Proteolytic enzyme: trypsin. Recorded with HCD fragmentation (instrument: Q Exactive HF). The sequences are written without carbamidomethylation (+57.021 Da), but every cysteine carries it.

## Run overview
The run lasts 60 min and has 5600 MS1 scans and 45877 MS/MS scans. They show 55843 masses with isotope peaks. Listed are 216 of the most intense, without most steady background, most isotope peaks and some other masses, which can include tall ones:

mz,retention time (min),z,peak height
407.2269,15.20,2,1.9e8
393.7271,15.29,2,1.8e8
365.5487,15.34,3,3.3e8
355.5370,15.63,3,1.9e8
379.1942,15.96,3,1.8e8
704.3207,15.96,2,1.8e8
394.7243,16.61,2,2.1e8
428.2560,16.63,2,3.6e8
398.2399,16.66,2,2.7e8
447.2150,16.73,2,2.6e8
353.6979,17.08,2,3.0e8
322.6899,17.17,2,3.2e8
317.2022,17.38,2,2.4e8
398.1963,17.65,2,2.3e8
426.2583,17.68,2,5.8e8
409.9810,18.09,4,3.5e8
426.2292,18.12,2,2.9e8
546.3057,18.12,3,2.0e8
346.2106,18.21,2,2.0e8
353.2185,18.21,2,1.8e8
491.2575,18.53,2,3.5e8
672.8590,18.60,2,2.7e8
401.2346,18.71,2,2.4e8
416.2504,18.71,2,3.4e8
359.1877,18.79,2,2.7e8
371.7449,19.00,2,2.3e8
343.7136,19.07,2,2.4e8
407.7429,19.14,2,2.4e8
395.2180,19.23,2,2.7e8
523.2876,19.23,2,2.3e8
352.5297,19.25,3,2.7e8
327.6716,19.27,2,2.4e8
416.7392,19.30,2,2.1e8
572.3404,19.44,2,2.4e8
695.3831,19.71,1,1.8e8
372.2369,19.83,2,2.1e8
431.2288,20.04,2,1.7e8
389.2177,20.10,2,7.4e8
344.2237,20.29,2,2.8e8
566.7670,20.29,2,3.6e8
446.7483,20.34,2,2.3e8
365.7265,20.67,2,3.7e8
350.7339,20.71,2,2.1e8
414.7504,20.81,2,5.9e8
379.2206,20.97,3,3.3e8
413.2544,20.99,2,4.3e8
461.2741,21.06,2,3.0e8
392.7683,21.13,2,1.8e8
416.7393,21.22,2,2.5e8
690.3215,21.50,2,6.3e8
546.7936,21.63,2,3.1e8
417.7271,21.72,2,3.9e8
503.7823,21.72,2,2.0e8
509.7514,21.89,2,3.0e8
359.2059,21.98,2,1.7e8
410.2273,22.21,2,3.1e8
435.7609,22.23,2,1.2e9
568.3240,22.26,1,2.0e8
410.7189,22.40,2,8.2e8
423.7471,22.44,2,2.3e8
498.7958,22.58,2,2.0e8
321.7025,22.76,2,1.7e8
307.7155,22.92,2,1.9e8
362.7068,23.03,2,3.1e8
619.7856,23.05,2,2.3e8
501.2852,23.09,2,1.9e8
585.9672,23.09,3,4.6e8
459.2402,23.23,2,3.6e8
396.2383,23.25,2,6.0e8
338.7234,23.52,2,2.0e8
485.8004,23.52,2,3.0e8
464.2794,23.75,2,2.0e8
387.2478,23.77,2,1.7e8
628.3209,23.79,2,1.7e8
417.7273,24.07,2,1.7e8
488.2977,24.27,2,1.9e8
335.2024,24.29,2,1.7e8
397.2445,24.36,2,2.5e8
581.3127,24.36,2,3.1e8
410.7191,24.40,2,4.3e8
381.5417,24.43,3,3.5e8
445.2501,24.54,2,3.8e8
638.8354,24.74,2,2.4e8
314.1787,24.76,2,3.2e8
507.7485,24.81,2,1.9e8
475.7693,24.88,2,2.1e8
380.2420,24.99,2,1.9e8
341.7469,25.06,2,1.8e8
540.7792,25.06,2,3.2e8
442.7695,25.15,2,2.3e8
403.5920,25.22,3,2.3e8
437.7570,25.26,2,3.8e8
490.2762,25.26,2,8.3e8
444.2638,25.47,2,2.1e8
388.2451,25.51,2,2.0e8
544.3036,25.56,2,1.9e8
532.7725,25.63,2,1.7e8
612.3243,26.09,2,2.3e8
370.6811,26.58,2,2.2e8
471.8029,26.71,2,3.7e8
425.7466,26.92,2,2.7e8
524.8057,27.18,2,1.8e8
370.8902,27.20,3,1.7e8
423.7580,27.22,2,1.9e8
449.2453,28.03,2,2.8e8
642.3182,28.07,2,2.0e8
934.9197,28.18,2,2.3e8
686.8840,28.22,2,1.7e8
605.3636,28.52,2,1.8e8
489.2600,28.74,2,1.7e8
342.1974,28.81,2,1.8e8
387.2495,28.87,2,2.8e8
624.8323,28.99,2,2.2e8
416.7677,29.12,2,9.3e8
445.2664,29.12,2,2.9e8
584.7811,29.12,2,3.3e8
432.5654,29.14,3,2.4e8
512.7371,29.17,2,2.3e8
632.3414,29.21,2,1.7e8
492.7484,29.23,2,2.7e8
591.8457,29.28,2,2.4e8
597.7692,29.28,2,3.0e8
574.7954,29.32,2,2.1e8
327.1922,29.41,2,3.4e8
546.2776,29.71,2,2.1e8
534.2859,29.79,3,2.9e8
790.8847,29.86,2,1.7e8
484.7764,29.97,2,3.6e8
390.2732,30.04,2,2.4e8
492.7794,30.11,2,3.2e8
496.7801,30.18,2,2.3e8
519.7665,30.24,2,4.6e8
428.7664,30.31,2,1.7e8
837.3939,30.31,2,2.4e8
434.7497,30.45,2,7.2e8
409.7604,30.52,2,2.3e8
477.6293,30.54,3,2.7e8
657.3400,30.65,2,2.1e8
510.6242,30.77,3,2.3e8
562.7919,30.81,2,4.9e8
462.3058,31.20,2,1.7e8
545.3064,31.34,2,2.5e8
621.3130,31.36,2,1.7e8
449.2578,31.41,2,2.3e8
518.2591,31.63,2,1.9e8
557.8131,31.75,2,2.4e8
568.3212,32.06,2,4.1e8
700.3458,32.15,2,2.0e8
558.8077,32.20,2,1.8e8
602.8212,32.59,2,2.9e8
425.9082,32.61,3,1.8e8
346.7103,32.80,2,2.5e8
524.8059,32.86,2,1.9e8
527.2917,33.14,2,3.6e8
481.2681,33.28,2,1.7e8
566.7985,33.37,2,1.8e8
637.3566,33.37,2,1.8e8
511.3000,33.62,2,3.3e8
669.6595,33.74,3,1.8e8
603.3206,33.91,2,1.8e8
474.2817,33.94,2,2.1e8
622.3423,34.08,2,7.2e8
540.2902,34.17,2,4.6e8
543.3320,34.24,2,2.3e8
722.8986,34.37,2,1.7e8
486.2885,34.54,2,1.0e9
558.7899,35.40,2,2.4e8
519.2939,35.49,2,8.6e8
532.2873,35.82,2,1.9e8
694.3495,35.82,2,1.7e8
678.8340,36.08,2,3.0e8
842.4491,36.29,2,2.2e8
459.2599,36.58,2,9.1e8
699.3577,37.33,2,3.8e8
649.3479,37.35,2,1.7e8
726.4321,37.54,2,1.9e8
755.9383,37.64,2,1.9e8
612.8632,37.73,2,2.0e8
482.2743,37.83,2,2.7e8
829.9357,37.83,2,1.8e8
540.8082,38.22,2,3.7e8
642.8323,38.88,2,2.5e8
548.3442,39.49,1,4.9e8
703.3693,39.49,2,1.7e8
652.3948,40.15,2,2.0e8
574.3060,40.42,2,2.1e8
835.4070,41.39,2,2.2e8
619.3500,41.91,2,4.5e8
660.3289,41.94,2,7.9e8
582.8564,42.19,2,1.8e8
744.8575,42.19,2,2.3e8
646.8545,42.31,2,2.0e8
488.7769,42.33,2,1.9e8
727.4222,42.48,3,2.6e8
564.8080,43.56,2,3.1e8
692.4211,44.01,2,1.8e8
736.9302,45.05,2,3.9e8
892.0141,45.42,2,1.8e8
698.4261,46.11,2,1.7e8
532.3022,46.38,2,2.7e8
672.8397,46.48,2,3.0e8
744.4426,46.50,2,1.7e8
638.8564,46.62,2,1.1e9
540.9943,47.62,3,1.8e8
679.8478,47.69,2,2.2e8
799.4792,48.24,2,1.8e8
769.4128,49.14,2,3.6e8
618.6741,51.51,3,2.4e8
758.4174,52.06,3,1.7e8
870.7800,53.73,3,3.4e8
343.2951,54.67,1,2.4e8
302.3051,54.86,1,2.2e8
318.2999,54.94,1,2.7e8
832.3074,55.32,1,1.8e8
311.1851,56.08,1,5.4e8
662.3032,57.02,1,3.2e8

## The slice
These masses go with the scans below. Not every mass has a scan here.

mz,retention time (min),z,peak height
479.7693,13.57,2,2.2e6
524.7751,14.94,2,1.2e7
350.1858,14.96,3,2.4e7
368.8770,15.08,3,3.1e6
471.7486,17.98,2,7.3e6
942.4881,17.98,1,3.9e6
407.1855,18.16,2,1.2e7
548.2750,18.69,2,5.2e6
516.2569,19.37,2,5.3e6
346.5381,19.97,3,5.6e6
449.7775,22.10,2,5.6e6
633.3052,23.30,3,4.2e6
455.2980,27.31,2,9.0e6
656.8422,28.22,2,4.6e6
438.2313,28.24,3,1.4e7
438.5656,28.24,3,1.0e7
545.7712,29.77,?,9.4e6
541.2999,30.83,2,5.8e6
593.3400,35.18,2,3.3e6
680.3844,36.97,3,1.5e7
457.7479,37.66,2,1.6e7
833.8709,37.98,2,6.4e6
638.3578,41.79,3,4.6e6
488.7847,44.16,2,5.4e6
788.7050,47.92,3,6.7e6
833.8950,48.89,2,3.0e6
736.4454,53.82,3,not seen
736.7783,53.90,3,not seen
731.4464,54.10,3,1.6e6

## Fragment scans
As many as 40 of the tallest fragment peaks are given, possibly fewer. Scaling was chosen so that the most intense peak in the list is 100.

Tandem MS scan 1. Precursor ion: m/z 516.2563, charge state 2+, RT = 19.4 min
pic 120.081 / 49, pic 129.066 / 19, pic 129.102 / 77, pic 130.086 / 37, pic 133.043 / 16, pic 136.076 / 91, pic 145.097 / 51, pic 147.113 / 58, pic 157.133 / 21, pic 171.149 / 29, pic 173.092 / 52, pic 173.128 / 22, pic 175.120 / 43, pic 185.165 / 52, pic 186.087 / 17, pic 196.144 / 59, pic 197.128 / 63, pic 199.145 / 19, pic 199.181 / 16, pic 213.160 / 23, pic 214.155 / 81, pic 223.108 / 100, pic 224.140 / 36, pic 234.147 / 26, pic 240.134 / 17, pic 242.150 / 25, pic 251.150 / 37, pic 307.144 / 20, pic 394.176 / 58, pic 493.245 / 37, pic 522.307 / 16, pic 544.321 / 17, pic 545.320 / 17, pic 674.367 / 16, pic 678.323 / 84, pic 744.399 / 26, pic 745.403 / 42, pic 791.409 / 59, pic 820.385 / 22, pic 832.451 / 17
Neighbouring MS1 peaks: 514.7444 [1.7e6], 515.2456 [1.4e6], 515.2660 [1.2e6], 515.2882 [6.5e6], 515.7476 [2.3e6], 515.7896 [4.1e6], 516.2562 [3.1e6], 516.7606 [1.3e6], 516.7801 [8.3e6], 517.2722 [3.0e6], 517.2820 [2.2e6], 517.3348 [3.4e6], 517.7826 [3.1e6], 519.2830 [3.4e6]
Possible identities:
1. SYQLYTEK 25%
Assigned peaks: 129.10 [y1-H2O], 130.09 [y1-NH3], 136.08 [imm(Y)], 147.11 [y1], 223.11 [a2]
Looks chimeric with: QLLGQVCSK (2+, m/z 516.78): 234.15 [y2], 242.15 [b2], 394.18 [y3], 493.25 [y4], 678.32 [y6], 791.41 [y7]

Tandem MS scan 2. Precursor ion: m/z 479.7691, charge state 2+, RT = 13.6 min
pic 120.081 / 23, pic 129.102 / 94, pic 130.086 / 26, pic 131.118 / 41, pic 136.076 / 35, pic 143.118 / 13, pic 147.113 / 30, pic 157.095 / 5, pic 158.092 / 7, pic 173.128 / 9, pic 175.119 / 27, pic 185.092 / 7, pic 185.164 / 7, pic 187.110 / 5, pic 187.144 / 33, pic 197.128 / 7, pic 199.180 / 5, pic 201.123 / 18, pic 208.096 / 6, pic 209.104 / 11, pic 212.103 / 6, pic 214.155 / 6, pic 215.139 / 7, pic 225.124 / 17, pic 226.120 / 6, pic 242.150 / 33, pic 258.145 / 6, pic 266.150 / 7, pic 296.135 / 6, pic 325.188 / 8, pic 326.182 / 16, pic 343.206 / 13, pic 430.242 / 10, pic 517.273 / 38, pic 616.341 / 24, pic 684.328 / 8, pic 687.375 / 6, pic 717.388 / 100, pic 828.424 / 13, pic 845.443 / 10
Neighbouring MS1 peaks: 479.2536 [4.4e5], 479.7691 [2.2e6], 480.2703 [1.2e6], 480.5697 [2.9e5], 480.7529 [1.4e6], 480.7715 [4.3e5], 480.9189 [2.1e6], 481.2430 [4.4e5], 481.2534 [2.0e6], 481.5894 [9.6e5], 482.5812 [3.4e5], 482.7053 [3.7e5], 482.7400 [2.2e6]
Possible identities:
1. IQTVSSPAR 99%
Assigned peaks: 157.10 [internal SP-CO], 158.09 [y1-NH3], 173.13 [internal TV-CO], 175.12 [y1], 185.09 [internal SP], 201.12 [internal TV], 214.16 [a2], 225.12 [b2-NH3], 242.15 [b2], 325.19 [b3-H2O], 326.18 [y3-NH3], 343.21 [y3], 430.24 [y4], 517.27 [y5], 717.39 [y7], 828.42 [y8-NH3], 845.44 [y8]

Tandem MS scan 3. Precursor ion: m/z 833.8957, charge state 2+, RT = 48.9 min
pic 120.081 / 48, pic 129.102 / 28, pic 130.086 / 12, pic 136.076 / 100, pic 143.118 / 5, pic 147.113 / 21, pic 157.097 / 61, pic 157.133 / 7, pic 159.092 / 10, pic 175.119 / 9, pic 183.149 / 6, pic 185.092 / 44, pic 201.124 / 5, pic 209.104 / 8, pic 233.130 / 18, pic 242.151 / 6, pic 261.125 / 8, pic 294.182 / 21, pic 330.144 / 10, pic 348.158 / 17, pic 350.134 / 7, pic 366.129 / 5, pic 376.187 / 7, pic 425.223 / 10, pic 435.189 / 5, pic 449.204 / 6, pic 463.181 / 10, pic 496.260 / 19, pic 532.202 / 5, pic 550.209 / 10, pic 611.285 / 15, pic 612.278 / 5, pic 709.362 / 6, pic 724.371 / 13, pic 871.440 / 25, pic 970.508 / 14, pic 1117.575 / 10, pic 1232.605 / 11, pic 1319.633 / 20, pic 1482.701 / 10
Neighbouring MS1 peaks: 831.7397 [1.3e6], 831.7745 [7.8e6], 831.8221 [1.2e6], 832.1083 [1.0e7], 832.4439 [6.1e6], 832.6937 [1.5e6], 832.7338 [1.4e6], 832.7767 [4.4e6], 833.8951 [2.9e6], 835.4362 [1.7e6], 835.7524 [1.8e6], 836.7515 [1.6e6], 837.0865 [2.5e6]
Possible identities:
1. SPYSDFVFLDAMFK 99%
Assigned peaks: 120.08 [imm(F)], 129.10 [y1-H2O], 130.09 [y1-NH3], 136.08 [imm(Y)], 147.11 [y1], 157.10 [a2], 185.09 [b2], 233.13 [internal PY-CO], 261.13 [internal PY], 294.18 [y2], 330.14 [b3-H2O], 348.16 [b3], 350.13 [internal SDF], 366.13 [internal YSD], 376.19 [internal FLD], 425.22 [y3], 435.19 [b4], 449.20 [internal SDFV], 463.18 [internal PYSD], 496.26 [y4], 532.20 [b5-H2O], 611.29 [y5], 724.37 [y6], 871.44 [y7], 970.51 [y8], 1117.58 [y9], 1232.61 [y10], 1319.63 [y11], 1482.70 [y12]

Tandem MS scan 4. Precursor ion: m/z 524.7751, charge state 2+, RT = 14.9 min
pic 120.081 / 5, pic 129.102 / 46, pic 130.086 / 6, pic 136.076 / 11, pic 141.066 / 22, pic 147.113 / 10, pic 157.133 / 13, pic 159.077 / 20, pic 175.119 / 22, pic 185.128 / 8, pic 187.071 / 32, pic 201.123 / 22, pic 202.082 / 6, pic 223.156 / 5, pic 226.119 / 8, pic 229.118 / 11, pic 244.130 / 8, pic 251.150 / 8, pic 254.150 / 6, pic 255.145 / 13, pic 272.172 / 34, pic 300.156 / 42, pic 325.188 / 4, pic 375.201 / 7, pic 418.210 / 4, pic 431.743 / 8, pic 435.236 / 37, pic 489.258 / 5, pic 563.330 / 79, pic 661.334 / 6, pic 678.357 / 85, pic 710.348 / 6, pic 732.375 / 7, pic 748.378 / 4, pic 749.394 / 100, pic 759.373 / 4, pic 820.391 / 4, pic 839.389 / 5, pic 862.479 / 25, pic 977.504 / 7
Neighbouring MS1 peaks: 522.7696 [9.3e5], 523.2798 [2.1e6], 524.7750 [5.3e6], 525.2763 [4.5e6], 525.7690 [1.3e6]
Possible identities:
1. ADLADKYPR 99%
Assigned peaks: 136.08 [imm(Y)], 157.13 [internal LA-CO], 159.08 [a2], 175.12 [y1], 185.13 [internal LA], 187.07 [b2], 201.12 [internal DL-CO], 229.12 [internal DL], 244.13 [internal DK], 255.15 [y2-NH3], 272.17 [y2], 300.16 [b3], 375.20 [y6++], 418.21 [y3-NH3], 431.74 [y7++], 435.24 [y3], 489.26 [y8++], 563.33 [y4], 661.33 [y5-NH3], 678.36 [y5], 732.38 [y6-NH3], 749.39 [y6], 759.37 [b7-H2O], 862.48 [y7], 977.50 [y8]

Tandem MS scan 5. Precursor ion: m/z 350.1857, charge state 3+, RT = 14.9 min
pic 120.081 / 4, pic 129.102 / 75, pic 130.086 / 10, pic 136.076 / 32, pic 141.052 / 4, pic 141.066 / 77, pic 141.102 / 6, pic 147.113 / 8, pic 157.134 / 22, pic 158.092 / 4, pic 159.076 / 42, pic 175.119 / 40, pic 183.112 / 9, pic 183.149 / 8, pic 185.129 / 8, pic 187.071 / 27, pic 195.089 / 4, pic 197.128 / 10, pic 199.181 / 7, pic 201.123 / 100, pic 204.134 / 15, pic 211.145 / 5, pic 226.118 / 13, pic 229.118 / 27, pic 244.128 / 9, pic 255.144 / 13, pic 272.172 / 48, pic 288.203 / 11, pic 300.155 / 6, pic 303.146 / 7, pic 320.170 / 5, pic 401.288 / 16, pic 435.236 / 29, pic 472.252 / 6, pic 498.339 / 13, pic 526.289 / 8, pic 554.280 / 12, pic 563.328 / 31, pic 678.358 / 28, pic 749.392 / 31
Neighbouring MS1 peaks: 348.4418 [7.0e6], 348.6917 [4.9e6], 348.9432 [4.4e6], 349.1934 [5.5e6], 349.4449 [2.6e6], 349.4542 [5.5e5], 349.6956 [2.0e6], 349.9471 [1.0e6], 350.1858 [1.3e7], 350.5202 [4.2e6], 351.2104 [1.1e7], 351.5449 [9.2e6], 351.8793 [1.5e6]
The same neutral mass as scan 4, at another charge and at about the same time. Shared peaks include that scan's b2, b3, y1, y2, y3, y4, y5 and y6.
Possible identities:
1. ADLADKYPR 99%
Assigned peaks: 136.08 [imm(Y)], 158.09 [y1-NH3], 159.08 [a2], 175.12 [y1], 187.07 [b2], 255.14 [y2-NH3], 272.17 [y2], 300.16 [b3], 435.24 [y3], 563.33 [y4], 678.36 [y5], 749.39 [y6]

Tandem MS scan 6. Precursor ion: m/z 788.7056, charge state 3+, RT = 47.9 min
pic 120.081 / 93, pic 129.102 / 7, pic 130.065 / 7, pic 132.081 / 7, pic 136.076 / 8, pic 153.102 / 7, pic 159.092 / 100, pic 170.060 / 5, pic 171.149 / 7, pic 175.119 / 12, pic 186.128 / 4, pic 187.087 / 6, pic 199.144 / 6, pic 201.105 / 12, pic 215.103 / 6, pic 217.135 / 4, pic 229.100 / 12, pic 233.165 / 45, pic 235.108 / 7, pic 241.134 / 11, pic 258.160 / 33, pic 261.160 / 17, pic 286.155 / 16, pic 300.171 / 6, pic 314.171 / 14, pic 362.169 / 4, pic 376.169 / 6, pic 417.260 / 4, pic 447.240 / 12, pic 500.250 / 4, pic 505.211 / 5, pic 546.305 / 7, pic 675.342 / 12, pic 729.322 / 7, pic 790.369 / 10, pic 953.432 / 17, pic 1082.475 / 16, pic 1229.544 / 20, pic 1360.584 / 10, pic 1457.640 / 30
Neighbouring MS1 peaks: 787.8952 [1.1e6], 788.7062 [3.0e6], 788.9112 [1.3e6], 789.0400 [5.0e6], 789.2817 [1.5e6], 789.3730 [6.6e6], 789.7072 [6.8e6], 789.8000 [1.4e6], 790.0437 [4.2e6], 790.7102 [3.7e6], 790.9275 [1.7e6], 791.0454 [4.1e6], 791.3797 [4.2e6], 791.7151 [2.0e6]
Possible identities:
1. FLWVVDFPMFEYDEENKR 99%
Assigned peaks: 120.08 [imm(F)], 136.08 [imm(Y)], 159.09 [imm(W)], 171.15 [internal VV-CO], 175.12 [y1], 199.14 [internal VV], 201.11 [internal PM-CO], 215.10 [internal VD], 229.10 [internal PM], 233.17 [a2], 258.16 [internal WV-CO], 261.16 [b2], 286.16 [internal WV], 300.17 [internal LW], 314.17 [internal VVD], 362.17 [internal VDF], 376.17 [internal FPM], 417.26 [y3], 447.24 [b3], 500.25 [internal WVVD], 505.21 [internal PMFE], 546.31 [b4], 675.34 [y5], 729.32 [y11++], 790.37 [y6], 953.43 [y7], 1082.48 [y8], 1229.54 [y9], 1360.58 [y10], 1457.64 [y11]

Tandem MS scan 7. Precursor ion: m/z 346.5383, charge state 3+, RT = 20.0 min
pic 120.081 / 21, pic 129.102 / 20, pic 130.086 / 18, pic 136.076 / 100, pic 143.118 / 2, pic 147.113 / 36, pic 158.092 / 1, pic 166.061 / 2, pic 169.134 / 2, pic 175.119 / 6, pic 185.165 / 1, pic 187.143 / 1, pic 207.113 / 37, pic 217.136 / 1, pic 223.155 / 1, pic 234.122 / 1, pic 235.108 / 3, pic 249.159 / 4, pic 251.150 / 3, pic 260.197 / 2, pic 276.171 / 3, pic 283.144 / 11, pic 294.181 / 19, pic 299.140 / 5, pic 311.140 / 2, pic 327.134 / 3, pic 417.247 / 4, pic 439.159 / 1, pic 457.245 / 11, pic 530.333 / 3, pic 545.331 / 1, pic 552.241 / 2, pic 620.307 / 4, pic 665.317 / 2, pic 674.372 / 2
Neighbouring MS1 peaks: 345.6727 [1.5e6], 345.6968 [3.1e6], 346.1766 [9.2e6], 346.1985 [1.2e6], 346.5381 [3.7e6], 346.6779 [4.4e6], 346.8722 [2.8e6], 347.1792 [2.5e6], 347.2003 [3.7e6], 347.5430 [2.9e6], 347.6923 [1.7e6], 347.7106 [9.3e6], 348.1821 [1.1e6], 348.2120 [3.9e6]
Possible identities:
1. ILHEGDIIK 99%
Assigned peaks: 129.10 [y1-H2O], 130.09 [y1-NH3], 147.11 [y1], 187.14 [y3++], 260.20 [y2], 545.33 [y5], 674.37 [y6]

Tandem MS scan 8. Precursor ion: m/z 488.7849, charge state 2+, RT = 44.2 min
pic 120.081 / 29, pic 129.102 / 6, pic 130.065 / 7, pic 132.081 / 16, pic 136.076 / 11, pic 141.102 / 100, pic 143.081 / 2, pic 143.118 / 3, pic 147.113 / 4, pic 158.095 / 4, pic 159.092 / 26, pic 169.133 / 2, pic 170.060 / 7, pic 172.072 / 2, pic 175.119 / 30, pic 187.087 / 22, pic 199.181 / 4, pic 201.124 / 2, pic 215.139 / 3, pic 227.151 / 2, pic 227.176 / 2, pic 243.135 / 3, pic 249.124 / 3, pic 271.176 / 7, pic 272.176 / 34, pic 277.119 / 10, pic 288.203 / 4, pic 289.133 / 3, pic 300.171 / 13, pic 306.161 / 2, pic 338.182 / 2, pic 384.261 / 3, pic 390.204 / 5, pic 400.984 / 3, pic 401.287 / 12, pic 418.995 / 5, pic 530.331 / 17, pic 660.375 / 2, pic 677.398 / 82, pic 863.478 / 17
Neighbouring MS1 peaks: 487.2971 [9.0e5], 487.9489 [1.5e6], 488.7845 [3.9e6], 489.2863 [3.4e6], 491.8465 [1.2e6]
Possible identities:
1. LFEWILR 85%
Assigned peaks: 120.08 [imm(F)], 158.10 [y1-NH3], 159.09 [imm(W)], 175.12 [y1], 271.18 [y2-NH3], 288.20 [y2], 384.26 [y3-NH3], 390.20 [b3], 401.29 [y3], 863.48 [y6]

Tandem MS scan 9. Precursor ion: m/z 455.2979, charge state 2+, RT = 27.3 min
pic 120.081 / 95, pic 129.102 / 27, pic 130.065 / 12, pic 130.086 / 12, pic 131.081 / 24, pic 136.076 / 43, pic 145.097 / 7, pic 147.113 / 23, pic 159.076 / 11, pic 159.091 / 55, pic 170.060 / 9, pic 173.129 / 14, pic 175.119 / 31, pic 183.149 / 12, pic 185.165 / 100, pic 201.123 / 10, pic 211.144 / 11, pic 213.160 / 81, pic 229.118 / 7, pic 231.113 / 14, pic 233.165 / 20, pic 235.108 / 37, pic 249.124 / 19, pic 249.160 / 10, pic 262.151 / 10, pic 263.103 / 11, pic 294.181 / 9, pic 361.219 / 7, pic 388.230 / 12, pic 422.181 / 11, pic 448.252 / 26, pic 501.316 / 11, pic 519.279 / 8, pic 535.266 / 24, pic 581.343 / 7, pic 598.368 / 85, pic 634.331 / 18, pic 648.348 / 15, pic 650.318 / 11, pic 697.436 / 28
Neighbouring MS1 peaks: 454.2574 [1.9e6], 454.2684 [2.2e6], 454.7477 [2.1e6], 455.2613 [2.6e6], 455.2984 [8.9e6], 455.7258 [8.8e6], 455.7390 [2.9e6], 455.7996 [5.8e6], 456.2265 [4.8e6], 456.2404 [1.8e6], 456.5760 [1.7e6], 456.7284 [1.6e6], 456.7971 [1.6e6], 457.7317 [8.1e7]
Possible identities:
1. VIVPLVNR 99%
Assigned peaks: 175.12 [y1], 185.17 [a2], 213.16 [b2], 388.23 [y3], 501.32 [y4], 581.34 [y5-NH3], 598.37 [y5], 697.44 [y6]

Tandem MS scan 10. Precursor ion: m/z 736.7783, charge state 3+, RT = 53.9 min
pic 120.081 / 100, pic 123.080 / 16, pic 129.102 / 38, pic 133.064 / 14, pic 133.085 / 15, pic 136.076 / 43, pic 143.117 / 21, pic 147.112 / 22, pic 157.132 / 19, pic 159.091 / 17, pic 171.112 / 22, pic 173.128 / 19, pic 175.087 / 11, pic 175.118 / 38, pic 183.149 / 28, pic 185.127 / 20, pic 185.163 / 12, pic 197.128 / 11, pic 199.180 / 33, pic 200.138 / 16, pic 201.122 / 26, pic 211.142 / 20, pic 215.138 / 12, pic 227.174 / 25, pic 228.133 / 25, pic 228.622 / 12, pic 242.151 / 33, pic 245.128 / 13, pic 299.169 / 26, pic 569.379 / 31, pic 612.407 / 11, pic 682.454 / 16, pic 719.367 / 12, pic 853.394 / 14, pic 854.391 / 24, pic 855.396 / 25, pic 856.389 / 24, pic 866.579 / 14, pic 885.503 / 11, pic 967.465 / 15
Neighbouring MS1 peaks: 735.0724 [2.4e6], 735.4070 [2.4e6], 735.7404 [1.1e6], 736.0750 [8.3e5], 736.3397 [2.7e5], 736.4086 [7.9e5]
Possible identities:
1. LNPILM[Oxidation]TALSSALALIPLALR selected as M+1 75%
Assigned peaks: 175.12 [y1], 200.14 [a2], 228.13 [b2], 569.38 [y5], 682.45 [y6], 866.58 [y8]

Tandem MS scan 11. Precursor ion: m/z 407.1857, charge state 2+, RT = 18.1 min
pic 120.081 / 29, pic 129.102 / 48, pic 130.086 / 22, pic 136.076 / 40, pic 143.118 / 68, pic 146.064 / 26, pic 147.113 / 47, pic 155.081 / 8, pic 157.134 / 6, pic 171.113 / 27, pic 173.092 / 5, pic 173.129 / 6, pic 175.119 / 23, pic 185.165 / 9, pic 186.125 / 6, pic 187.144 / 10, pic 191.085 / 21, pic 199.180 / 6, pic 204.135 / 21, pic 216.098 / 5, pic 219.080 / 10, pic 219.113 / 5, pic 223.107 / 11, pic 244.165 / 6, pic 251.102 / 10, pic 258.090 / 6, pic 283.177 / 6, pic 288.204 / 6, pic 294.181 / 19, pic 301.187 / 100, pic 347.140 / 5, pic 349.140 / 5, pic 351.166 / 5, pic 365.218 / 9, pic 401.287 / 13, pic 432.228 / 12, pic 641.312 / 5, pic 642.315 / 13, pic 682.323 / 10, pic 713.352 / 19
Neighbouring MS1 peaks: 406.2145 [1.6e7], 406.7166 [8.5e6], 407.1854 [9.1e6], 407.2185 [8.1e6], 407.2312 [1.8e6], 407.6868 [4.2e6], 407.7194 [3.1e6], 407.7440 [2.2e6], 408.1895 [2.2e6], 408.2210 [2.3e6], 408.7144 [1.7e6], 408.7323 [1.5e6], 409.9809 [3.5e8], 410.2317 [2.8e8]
Possible identities:
1. MSYMPGK 99%
Assigned peaks: 129.10 [y1-H2O], 130.09 [y1-NH3], 136.08 [imm(Y)], 147.11 [y1], 186.13 [y2-H2O], 191.09 [a2], 204.14 [y2], 219.08 [b2], 283.18 [y3-H2O], 301.19 [y3], 432.23 [y4], 682.32 [y6]

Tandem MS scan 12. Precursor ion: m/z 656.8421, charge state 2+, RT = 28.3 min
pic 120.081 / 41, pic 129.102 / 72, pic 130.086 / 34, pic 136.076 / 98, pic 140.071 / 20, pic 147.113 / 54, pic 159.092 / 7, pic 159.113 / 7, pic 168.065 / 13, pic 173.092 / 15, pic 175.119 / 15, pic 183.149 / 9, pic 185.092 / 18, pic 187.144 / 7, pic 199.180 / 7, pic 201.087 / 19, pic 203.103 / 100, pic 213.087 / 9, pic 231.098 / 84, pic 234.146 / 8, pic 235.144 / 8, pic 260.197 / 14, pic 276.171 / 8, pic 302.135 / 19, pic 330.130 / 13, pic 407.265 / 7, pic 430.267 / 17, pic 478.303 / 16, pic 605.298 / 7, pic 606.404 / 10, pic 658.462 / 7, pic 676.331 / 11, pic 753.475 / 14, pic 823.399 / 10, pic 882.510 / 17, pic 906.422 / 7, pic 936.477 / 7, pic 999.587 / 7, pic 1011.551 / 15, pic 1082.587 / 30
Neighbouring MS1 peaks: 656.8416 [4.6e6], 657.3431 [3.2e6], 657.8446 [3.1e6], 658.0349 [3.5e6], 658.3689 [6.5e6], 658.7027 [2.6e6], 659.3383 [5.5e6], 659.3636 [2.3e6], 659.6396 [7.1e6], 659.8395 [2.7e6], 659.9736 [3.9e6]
Possible identities:
1. TEAEEFKAFIK 99%
Assigned peaks: 120.08 [imm(F)], 129.10 [y1-H2O], 130.09 [y1-NH3], 147.11 [y1], 173.09 [internal EA-CO], 201.09 [internal EA], 203.10 [a2], 213.09 [b2-H2O], 231.10 [b2], 260.20 [y2], 276.17 [internal FK], 302.14 [b3], 330.13 [internal EAE], 407.27 [y3], 478.30 [y4], 882.51 [y7], 906.42 [b8], 1011.55 [y8], 1082.59 [y9]

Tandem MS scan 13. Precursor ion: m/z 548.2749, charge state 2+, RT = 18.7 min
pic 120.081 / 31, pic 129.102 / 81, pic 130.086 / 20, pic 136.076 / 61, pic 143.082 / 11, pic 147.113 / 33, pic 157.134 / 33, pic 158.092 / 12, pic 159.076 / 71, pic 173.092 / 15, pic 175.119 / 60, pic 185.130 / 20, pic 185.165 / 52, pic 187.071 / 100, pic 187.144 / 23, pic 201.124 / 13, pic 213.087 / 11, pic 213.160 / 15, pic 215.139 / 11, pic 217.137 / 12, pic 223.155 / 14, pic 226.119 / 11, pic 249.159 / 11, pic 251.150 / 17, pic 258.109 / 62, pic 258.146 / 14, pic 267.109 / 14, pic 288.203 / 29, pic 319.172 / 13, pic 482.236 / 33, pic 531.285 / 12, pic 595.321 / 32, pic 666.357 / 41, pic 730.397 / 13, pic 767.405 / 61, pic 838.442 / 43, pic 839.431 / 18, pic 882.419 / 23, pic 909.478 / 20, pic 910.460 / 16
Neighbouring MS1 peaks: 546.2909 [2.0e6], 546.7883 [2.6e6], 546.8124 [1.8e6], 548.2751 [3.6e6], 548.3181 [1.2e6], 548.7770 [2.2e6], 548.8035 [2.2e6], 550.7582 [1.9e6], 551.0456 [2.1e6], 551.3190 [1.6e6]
Possible identities:
1. DAAATAIYGSR 99%
Assigned peaks: 136.08 [imm(Y)], 143.08 [internal AA], 157.13 [internal AI-CO], 158.09 [y1-NH3], 159.08 [a2], 173.09 [internal AT], 175.12 [y1], 185.13 [internal AI], 187.07 [b2], 258.11 [b3], 319.17 [y3], 482.24 [y4], 595.32 [y5], 666.36 [y6], 767.41 [y7], 838.44 [y8], 909.48 [y9]

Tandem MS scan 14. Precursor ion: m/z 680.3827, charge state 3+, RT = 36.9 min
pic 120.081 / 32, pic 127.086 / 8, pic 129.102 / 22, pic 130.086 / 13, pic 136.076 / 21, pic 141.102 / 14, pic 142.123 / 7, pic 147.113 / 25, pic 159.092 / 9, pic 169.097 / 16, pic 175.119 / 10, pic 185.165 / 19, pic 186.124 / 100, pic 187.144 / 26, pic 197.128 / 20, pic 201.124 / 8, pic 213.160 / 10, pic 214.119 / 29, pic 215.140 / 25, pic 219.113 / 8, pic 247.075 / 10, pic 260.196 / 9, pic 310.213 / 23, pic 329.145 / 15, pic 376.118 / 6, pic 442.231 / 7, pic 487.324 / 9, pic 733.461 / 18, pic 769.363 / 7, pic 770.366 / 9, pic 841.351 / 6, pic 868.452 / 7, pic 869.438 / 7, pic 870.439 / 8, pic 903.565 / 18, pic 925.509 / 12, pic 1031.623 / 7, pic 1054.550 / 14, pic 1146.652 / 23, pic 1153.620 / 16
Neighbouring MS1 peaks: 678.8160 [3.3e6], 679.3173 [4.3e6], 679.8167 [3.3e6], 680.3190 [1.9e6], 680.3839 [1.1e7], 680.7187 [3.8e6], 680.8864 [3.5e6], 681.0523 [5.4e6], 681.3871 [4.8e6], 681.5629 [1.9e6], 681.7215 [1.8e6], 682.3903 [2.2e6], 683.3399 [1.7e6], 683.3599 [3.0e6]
Possible identities:
1. LTLVSATSIVEGGSHDVILK 90%
Assigned peaks: 129.10 [y1-H2O], 130.09 [y1-NH3], 147.11 [y1], 187.14 [y3++], 197.13 [b2-H2O], 215.14 [b2], 260.20 [y2], 310.21 [b3-H2O], 925.51 [y9], 1054.55 [y10], 1153.62 [y11]

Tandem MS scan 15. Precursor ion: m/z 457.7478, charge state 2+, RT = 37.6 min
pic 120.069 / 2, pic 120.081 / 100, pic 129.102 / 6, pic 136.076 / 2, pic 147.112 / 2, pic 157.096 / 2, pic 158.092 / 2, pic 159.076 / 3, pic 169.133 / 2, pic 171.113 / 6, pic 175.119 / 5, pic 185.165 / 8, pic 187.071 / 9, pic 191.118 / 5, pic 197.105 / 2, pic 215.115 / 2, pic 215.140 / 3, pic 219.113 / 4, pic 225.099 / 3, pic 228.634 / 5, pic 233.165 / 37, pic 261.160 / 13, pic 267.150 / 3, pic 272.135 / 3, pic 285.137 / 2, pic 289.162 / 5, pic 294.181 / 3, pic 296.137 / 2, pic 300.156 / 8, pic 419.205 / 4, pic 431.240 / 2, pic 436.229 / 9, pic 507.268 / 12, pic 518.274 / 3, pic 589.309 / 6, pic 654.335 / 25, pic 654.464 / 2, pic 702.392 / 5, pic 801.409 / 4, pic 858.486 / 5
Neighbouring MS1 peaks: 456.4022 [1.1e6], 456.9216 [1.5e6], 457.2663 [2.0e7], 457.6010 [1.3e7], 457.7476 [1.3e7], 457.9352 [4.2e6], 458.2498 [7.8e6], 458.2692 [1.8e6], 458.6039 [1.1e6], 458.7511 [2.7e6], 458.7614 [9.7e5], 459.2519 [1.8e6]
Possible identities:
1. LFFAFGGR 99%
Assigned peaks: 120.08 [imm(F)], 158.09 [y1-NH3], 175.12 [y1], 191.12 [internal FA-CO], 215.12 [y2-NH3], 219.11 [internal FA], 233.17 [a2], 261.16 [b2], 272.14 [y3-NH3], 289.16 [y3], 419.21 [y4-NH3], 436.23 [y4], 507.27 [y5], 654.34 [y6], 801.41 [y7]
Looks chimeric with: IGELVGVLASHFK (3+, m/z 457.27): 147.11 [y1], 171.11 [b2], 294.18 [y2], 300.16 [b3], 431.24 [y3], 518.27 [y4], 589.31 [y5], 702.39 [y6], 858.49 [y8]

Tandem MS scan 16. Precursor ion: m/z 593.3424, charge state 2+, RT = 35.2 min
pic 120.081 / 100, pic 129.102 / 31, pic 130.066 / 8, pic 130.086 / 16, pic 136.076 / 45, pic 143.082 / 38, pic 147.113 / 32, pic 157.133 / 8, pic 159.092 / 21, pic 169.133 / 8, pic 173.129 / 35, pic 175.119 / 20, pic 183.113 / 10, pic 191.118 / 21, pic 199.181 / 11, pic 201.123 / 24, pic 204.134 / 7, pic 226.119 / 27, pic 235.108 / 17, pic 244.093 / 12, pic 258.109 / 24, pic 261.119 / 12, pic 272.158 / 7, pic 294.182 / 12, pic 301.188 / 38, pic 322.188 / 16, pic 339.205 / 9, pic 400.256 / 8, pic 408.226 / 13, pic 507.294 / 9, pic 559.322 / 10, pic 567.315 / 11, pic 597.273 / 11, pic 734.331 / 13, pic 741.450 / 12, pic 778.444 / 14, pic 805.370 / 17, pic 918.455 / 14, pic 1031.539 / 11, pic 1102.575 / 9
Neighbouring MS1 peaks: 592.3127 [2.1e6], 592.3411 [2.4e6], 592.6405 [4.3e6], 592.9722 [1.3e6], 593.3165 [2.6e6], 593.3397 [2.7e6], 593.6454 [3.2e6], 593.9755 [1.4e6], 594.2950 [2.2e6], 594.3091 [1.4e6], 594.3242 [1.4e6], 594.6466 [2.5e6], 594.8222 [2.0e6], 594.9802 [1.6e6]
Possible identities:
1. AFPQLLDVPGK selected as M+1 90%
Assigned peaks: 120.08 [imm(F)], 129.10 [y1-H2O], 130.09 [y1-NH3], 147.11 [y1], 191.12 [a2], 204.13 [y2], 301.19 [y3], 339.21 [internal PQL], 400.26 [y4], 567.32 [internal PQLLD], 741.45 [y7]

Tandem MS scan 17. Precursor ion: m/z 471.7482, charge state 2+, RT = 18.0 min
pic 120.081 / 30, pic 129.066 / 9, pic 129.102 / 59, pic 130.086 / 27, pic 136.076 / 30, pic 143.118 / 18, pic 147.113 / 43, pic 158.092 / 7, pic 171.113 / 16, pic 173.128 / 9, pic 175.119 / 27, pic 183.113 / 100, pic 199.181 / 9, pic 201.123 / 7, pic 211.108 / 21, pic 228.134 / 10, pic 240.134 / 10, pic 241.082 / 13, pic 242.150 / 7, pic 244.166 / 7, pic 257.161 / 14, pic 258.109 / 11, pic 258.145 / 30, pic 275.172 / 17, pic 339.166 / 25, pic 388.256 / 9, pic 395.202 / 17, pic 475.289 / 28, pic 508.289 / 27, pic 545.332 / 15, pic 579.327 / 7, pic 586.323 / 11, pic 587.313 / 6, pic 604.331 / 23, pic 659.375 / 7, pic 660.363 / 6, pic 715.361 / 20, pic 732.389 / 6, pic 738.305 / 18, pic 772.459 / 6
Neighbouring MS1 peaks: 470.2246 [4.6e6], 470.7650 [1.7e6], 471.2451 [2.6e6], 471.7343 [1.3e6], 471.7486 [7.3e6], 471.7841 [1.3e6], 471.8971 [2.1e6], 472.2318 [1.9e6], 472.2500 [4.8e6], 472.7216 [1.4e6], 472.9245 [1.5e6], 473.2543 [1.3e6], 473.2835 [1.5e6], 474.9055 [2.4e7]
Possible identities:
1. [Gln->pyro-Glu]-QVQESLQK 99%
Assigned peaks: 129.10 [y1-H2O], 130.09 [y1-NH3], 147.11 [y1], 173.13 [internal SL-CO], 183.11 [a2], 201.12 [internal SL], 211.11 [b2], 228.13 [internal VQ], 242.15 [internal LQ], 257.16 [y2-H2O], 258.11 [internal QE], 258.15 [y2-NH3], 275.17 [y2], 339.17 [b3], 388.26 [y3], 475.29 [y4], 586.32 [y5-H2O], 604.33 [y5], 715.36 [y6-NH3], 732.39 [y6]

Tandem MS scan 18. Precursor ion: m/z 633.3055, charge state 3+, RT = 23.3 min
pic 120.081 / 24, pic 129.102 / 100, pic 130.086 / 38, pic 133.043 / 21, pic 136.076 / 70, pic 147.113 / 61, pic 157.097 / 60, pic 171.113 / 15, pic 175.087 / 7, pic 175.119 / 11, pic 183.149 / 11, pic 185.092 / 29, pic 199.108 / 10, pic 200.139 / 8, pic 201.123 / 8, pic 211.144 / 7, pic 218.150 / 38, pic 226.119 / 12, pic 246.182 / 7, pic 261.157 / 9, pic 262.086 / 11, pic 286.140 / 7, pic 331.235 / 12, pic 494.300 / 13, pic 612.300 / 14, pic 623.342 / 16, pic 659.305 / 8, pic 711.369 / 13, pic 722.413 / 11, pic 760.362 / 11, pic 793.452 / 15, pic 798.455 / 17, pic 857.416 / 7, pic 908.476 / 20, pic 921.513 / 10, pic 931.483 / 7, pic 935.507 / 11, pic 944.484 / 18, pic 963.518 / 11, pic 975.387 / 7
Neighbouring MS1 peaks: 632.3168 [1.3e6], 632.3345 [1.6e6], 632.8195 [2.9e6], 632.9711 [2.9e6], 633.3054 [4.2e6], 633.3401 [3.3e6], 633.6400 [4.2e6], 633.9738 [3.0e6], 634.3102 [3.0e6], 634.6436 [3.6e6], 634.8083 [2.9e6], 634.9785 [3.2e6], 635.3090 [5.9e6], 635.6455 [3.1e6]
Possible identities:
1. SPTCTQADKDAVEYLAK selected as M+1 99%
Assigned peaks: 129.10 [y1-H2O], 130.09 [y1-NH3], 133.04 [imm(C(cam))], 136.08 [imm(Y)], 147.11 [y1], 157.10 [a2], 171.11 [internal AV], 185.09 [b2], 199.11 [internal PT], 200.14 [y2-H2O], 201.12 [y2-NH3], 218.15 [y2], 262.09 [internal TC], 286.14 [b3], 331.24 [y3], 494.30 [y4], 623.34 [y5], 722.41 [y6], 793.45 [y7], 908.48 [y8]

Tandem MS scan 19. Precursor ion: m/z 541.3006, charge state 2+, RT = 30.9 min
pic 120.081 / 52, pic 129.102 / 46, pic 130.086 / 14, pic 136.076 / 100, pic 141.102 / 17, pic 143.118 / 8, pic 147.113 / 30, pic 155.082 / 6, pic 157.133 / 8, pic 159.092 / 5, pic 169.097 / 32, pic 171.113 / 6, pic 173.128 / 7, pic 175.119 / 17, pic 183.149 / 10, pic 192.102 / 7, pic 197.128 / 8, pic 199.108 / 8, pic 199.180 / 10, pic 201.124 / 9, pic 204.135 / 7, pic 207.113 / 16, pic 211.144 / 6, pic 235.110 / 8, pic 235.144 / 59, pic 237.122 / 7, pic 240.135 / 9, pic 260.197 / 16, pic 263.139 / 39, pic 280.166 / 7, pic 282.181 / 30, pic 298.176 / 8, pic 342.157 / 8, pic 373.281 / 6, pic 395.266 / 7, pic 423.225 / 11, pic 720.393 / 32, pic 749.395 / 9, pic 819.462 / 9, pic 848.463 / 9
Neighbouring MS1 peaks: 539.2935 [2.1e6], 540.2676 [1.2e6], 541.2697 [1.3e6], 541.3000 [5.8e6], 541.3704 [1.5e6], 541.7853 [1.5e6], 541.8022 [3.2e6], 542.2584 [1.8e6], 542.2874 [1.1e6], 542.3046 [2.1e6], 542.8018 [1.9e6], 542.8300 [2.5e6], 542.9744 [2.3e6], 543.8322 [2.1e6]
Possible identities:
1. VYVPTVFEK 99%
Assigned peaks: 120.08 [imm(F)], 129.10 [y1-H2O], 130.09 [y1-NH3], 136.08 [imm(Y)], 147.11 [y1], 171.11 [internal PT-CO], 173.13 [internal TV-CO], 197.13 [internal VP], 199.11 [internal PT], 201.12 [internal TV], 235.14 [a2], 263.14 [b2], 280.17 [internal VPT-H2O], 298.18 [internal VPT], 423.23 [y3], 720.39 [y6], 819.46 [y7]

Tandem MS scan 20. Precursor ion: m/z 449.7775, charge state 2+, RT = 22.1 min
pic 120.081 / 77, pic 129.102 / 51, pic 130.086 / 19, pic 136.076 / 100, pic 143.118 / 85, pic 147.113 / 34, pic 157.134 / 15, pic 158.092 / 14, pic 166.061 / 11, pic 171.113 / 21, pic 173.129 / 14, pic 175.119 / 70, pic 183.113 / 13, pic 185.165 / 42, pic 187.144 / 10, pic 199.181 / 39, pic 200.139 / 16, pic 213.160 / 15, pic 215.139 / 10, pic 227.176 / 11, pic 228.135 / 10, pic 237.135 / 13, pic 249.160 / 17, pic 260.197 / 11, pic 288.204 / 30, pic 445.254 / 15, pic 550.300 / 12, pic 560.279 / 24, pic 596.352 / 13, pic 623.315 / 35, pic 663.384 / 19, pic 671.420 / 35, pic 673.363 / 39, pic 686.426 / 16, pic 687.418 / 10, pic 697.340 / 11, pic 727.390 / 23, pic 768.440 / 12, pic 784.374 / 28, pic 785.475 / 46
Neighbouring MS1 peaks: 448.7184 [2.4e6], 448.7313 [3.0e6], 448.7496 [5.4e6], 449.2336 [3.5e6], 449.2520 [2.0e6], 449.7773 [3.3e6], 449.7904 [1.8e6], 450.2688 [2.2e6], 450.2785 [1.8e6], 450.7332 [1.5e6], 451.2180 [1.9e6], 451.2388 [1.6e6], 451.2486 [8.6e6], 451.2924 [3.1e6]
Possible identities:
1. INGNLVIR 98%
Assigned peaks: 158.09 [y1-NH3], 175.12 [y1], 200.14 [a2], 228.14 [b2], 288.20 [y2], 671.42 [y6], 768.44 [y7-NH3]

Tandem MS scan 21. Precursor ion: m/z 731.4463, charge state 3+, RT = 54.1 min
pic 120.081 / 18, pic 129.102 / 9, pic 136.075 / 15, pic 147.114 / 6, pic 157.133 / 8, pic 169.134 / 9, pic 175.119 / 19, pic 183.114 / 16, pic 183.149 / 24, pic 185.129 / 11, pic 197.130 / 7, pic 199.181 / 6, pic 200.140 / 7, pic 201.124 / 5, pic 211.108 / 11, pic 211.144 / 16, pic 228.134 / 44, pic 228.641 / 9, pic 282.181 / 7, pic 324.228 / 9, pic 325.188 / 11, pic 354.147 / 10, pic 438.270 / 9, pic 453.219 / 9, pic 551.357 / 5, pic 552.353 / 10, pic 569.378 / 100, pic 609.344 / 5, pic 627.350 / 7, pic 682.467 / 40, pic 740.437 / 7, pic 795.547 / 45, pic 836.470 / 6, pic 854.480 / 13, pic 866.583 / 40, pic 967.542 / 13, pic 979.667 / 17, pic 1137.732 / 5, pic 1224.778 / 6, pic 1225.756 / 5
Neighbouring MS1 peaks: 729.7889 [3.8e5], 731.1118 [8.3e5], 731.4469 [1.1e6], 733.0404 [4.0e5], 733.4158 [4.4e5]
Possible identities:
1. LNPILMTALSSALALIPLALR selected as M+1 99%
Assigned peaks: 157.13 [internal AL-CO], 175.12 [y1], 183.11 [internal LS-H2O], 183.15 [internal PI-CO], 185.13 [internal AL], 200.14 [a2], 201.12 [internal LS], 211.11 [b2-NH3], 211.14 [internal PI], 228.13 [b2], 282.18 [internal PLA], 324.23 [internal PIL], 325.19 [b3], 438.27 [b4], 551.36 [b5], 552.35 [y5-NH3], 569.38 [y5], 627.35 [internal PILMTA], 682.47 [y6], 795.55 [y7], 836.47 [b8-H2O], 854.48 [b8], 866.58 [y8], 979.67 [y9], 1137.73 [y11], 1224.78 [y12]

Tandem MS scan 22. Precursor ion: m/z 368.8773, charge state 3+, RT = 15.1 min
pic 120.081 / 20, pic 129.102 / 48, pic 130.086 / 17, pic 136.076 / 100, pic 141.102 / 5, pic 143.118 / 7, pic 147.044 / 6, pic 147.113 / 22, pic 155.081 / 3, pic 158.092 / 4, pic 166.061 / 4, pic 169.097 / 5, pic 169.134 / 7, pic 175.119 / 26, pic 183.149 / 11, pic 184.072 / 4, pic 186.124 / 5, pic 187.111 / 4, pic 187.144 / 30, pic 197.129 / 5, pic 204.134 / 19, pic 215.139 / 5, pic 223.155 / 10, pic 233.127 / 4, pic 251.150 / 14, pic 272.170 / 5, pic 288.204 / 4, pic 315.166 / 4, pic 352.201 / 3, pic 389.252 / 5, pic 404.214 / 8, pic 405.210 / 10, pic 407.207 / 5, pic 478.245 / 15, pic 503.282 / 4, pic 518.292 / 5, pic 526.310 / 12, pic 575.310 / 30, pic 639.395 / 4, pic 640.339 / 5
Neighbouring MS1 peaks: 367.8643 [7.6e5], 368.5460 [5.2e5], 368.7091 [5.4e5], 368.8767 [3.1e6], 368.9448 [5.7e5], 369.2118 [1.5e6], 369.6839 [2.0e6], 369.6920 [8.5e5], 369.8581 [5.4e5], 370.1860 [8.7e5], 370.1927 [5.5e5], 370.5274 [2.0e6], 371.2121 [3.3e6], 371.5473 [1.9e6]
Possible identities:
1. TLHLHVAEGK 99%
Assigned peaks: 129.10 [y1-H2O], 130.09 [y1-NH3], 147.11 [y1], 186.12 [y2-H2O], 187.14 [a2], 197.13 [b2-H2O], 204.13 [y2], 215.14 [b2], 315.17 [y3-H2O], 352.20 [b3], 404.21 [y4], 503.28 [y5], 640.34 [y6]

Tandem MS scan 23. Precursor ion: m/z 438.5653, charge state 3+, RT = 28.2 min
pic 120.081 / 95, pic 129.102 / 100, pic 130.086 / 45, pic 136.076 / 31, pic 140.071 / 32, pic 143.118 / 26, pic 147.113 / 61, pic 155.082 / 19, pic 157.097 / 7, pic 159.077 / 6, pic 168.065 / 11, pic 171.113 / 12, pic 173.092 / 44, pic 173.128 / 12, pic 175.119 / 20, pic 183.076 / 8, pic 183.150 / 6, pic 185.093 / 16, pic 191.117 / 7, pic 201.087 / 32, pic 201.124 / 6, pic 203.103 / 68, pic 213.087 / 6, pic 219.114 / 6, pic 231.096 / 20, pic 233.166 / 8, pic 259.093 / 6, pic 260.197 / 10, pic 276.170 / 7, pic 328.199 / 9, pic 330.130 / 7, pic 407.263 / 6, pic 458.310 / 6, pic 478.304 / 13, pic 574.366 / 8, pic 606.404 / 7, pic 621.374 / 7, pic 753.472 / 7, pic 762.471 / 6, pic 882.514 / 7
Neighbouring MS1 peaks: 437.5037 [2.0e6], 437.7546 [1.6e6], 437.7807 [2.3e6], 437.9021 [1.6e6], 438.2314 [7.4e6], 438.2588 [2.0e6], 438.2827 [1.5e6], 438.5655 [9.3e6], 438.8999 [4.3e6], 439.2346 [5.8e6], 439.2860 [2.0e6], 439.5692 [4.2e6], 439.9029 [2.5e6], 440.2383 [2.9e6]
Possible identities:
1. TEAEEFKAFIK selected as M+1 99%
Assigned peaks: 120.08 [imm(F)], 129.10 [y1-H2O], 130.09 [y1-NH3], 147.11 [y1], 173.09 [internal EA-CO], 183.08 [internal EA-H2O], 191.12 [internal AF-CO], 201.09 [internal EA], 203.10 [a2], 213.09 [b2-H2O], 219.11 [internal AF], 231.10 [b2], 259.09 [internal EE], 260.20 [y2], 276.17 [internal FK], 330.13 [internal EAE], 407.26 [y3], 478.30 [y4], 606.40 [y5], 753.47 [y6], 882.51 [y7]

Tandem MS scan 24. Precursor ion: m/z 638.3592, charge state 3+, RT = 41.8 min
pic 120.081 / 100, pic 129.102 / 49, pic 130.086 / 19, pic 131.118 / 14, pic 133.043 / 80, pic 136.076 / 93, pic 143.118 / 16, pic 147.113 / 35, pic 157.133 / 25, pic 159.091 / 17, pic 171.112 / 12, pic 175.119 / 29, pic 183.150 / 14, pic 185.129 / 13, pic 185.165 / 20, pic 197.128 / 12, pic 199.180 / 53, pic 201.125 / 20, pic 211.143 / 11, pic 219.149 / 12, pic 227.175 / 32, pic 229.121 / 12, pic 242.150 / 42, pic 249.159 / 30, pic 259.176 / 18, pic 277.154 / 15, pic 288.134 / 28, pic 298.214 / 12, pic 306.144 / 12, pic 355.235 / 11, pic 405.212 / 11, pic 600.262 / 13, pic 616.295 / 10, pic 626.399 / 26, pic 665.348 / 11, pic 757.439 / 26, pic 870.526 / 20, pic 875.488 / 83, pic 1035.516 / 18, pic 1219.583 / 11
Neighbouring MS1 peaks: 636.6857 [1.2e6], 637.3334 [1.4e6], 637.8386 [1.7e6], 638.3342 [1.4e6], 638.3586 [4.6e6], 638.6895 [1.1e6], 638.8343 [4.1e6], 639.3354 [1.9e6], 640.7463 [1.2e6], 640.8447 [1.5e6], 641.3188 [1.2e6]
Possible identities:
1. ILAIGLINEALDEGDTKK 60%
Assigned peaks: 129.10 [y1-H2O], 130.09 [y1-NH3], 147.11 [y1], 199.18 [a2], 227.18 [b2], 298.21 [b3], 1219.58 [y11]
Looks chimeric with: ASFVIMGPLLAR (2+, m/z 637.87): 175.12 [y1], 306.14 [b3], 405.21 [b4], 626.40 [y6], 757.44 [y7], 870.53 [y8]

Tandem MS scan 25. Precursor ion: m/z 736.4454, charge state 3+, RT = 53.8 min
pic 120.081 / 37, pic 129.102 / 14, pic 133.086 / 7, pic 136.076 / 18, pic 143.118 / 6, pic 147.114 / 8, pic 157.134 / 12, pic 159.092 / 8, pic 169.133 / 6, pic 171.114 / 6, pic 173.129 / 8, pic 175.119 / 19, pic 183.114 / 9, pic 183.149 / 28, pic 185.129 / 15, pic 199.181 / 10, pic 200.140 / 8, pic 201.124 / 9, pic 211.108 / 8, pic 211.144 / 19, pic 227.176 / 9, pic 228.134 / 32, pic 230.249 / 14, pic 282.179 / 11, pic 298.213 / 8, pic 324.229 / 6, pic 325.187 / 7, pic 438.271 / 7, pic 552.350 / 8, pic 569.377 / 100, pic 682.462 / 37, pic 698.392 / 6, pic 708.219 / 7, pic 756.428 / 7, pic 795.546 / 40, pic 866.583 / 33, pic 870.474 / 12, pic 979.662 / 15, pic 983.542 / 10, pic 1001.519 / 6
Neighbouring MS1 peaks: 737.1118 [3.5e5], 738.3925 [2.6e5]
Possible identities:
1. LNPILM[Oxidation]TALSSALALIPLALR 99%
Assigned peaks: 157.13 [internal AL-CO], 173.13 [internal LS-CO], 175.12 [y1], 183.11 [internal LS-H2O], 183.15 [internal PI-CO], 185.13 [internal AL], 199.18 [internal IL-CO], 200.14 [a2], 201.12 [internal LS], 211.11 [b2-NH3], 211.14 [internal PI], 227.18 [internal IL], 228.13 [b2], 282.18 [internal PLA], 298.21 [internal LAL], 324.23 [internal PIL], 325.19 [b3], 438.27 [b4], 552.35 [y5-NH3], 569.38 [y5], 682.46 [y6], 698.39 [b6], 795.55 [y7], 866.58 [y8], 870.47 [b8], 979.66 [y9]

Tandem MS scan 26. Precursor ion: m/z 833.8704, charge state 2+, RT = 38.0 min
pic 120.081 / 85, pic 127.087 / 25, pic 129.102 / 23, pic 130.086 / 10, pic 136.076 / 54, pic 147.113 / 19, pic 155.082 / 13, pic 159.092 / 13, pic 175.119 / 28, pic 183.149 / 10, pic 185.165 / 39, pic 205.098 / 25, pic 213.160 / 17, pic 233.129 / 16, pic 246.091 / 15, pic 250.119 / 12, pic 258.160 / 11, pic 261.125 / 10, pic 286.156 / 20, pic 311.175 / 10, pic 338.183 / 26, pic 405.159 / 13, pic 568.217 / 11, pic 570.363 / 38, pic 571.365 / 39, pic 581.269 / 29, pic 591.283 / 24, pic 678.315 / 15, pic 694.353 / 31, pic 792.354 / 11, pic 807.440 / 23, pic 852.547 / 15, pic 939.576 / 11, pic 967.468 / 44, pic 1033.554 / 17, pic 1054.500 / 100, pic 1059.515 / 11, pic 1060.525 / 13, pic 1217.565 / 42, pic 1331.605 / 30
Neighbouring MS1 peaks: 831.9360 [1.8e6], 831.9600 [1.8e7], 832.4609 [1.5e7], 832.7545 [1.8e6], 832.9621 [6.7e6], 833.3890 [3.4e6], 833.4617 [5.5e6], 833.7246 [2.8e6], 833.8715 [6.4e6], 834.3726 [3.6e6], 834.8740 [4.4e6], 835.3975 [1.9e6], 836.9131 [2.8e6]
Possible identities:
1. FGMNYSCLLNEYR 99%
Assigned peaks: 120.08 [imm(F)], 136.08 [imm(Y)], 175.12 [y1], 205.10 [b2], 246.09 [internal MN], 338.18 [y2], 581.27 [y4], 694.35 [y5], 807.44 [y6], 967.47 [y7], 1054.50 [y8], 1217.57 [y9], 1331.61 [y10]

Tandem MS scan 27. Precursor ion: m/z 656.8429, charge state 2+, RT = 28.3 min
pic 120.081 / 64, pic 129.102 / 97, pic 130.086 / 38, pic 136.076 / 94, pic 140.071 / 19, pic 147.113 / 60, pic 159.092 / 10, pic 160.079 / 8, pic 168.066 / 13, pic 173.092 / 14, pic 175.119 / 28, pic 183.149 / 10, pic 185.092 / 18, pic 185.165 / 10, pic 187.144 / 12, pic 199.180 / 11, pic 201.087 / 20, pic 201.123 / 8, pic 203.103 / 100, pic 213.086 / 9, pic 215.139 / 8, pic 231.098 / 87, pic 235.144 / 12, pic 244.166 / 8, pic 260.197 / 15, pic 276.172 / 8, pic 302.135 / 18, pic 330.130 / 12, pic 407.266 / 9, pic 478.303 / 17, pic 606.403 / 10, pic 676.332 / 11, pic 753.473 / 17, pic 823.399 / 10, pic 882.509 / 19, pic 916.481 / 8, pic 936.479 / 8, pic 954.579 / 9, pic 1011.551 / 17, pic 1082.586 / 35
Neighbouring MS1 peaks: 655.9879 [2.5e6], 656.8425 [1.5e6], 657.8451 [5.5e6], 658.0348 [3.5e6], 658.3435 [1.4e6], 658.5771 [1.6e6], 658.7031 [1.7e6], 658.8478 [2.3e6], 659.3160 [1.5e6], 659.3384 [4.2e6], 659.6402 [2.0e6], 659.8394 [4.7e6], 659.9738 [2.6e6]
The same precursor as scan 12 and at about the same time. The peaks in common include that scan's b3, y1, y2, y3, y4, y7, y8 and y9.
Possible identities:
1. TEAEEFKAFIK 99%
Assigned peaks: 120.08 [imm(F)], 129.10 [y1-H2O], 130.09 [y1-NH3], 147.11 [y1], 173.09 [internal EA-CO], 201.09 [internal EA], 203.10 [a2], 213.09 [b2-H2O], 231.10 [b2], 260.20 [y2], 276.17 [internal FK], 302.14 [b3], 330.13 [internal EAE], 407.27 [y3], 478.30 [y4], 606.40 [y5], 753.47 [y6], 882.51 [y7], 1011.55 [y8], 1082.59 [y9]

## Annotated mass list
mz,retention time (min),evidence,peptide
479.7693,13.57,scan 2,IQTVSSPAR
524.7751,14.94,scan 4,ADLADKYPR
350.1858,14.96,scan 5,ADLADKYPR
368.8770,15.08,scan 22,TLHLHVAEGK
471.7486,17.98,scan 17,[Gln->pyro-Glu]-QVQESLQK
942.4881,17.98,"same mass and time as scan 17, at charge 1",[Gln->pyro-Glu]-QVQESLQK
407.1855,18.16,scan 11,MSYMPGK
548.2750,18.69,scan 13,DAAATAIYGSR
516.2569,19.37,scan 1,SYQLYTEK (only a guess)
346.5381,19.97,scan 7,ILHEGDIIK
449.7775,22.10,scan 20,INGNLVIR
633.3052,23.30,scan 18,SPTCTQADKDAVEYLAK selected as M+1
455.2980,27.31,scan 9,VIVPLVNR
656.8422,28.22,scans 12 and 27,TEAEEFKAFIK
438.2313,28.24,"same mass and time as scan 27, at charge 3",TEAEEFKAFIK
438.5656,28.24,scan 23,TEAEEFKAFIK selected as M+1
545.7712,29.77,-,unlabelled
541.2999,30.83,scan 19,VYVPTVFEK
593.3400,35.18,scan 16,AFPQLLDVPGK selected as M+1
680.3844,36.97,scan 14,LTLVSATSIVEGGSHDVILK
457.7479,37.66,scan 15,LFFAFGGR
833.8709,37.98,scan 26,FGMNYSCLLNEYR
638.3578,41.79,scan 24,ILAIGLINEALDEGDTKK (uncertain)
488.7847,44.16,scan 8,LFEWILR
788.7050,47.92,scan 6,FLWVVDFPMFEYDEENKR
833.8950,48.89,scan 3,SPYSDFVFLDAMFK
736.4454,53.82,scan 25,LNPILM[Oxidation]TALSSALALIPLALR
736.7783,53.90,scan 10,LNPILM[Oxidation]TALSSALALIPLALR selected as M+1 (uncertain)
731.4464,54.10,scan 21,LNPILMTALSSALALIPLALR selected as M+1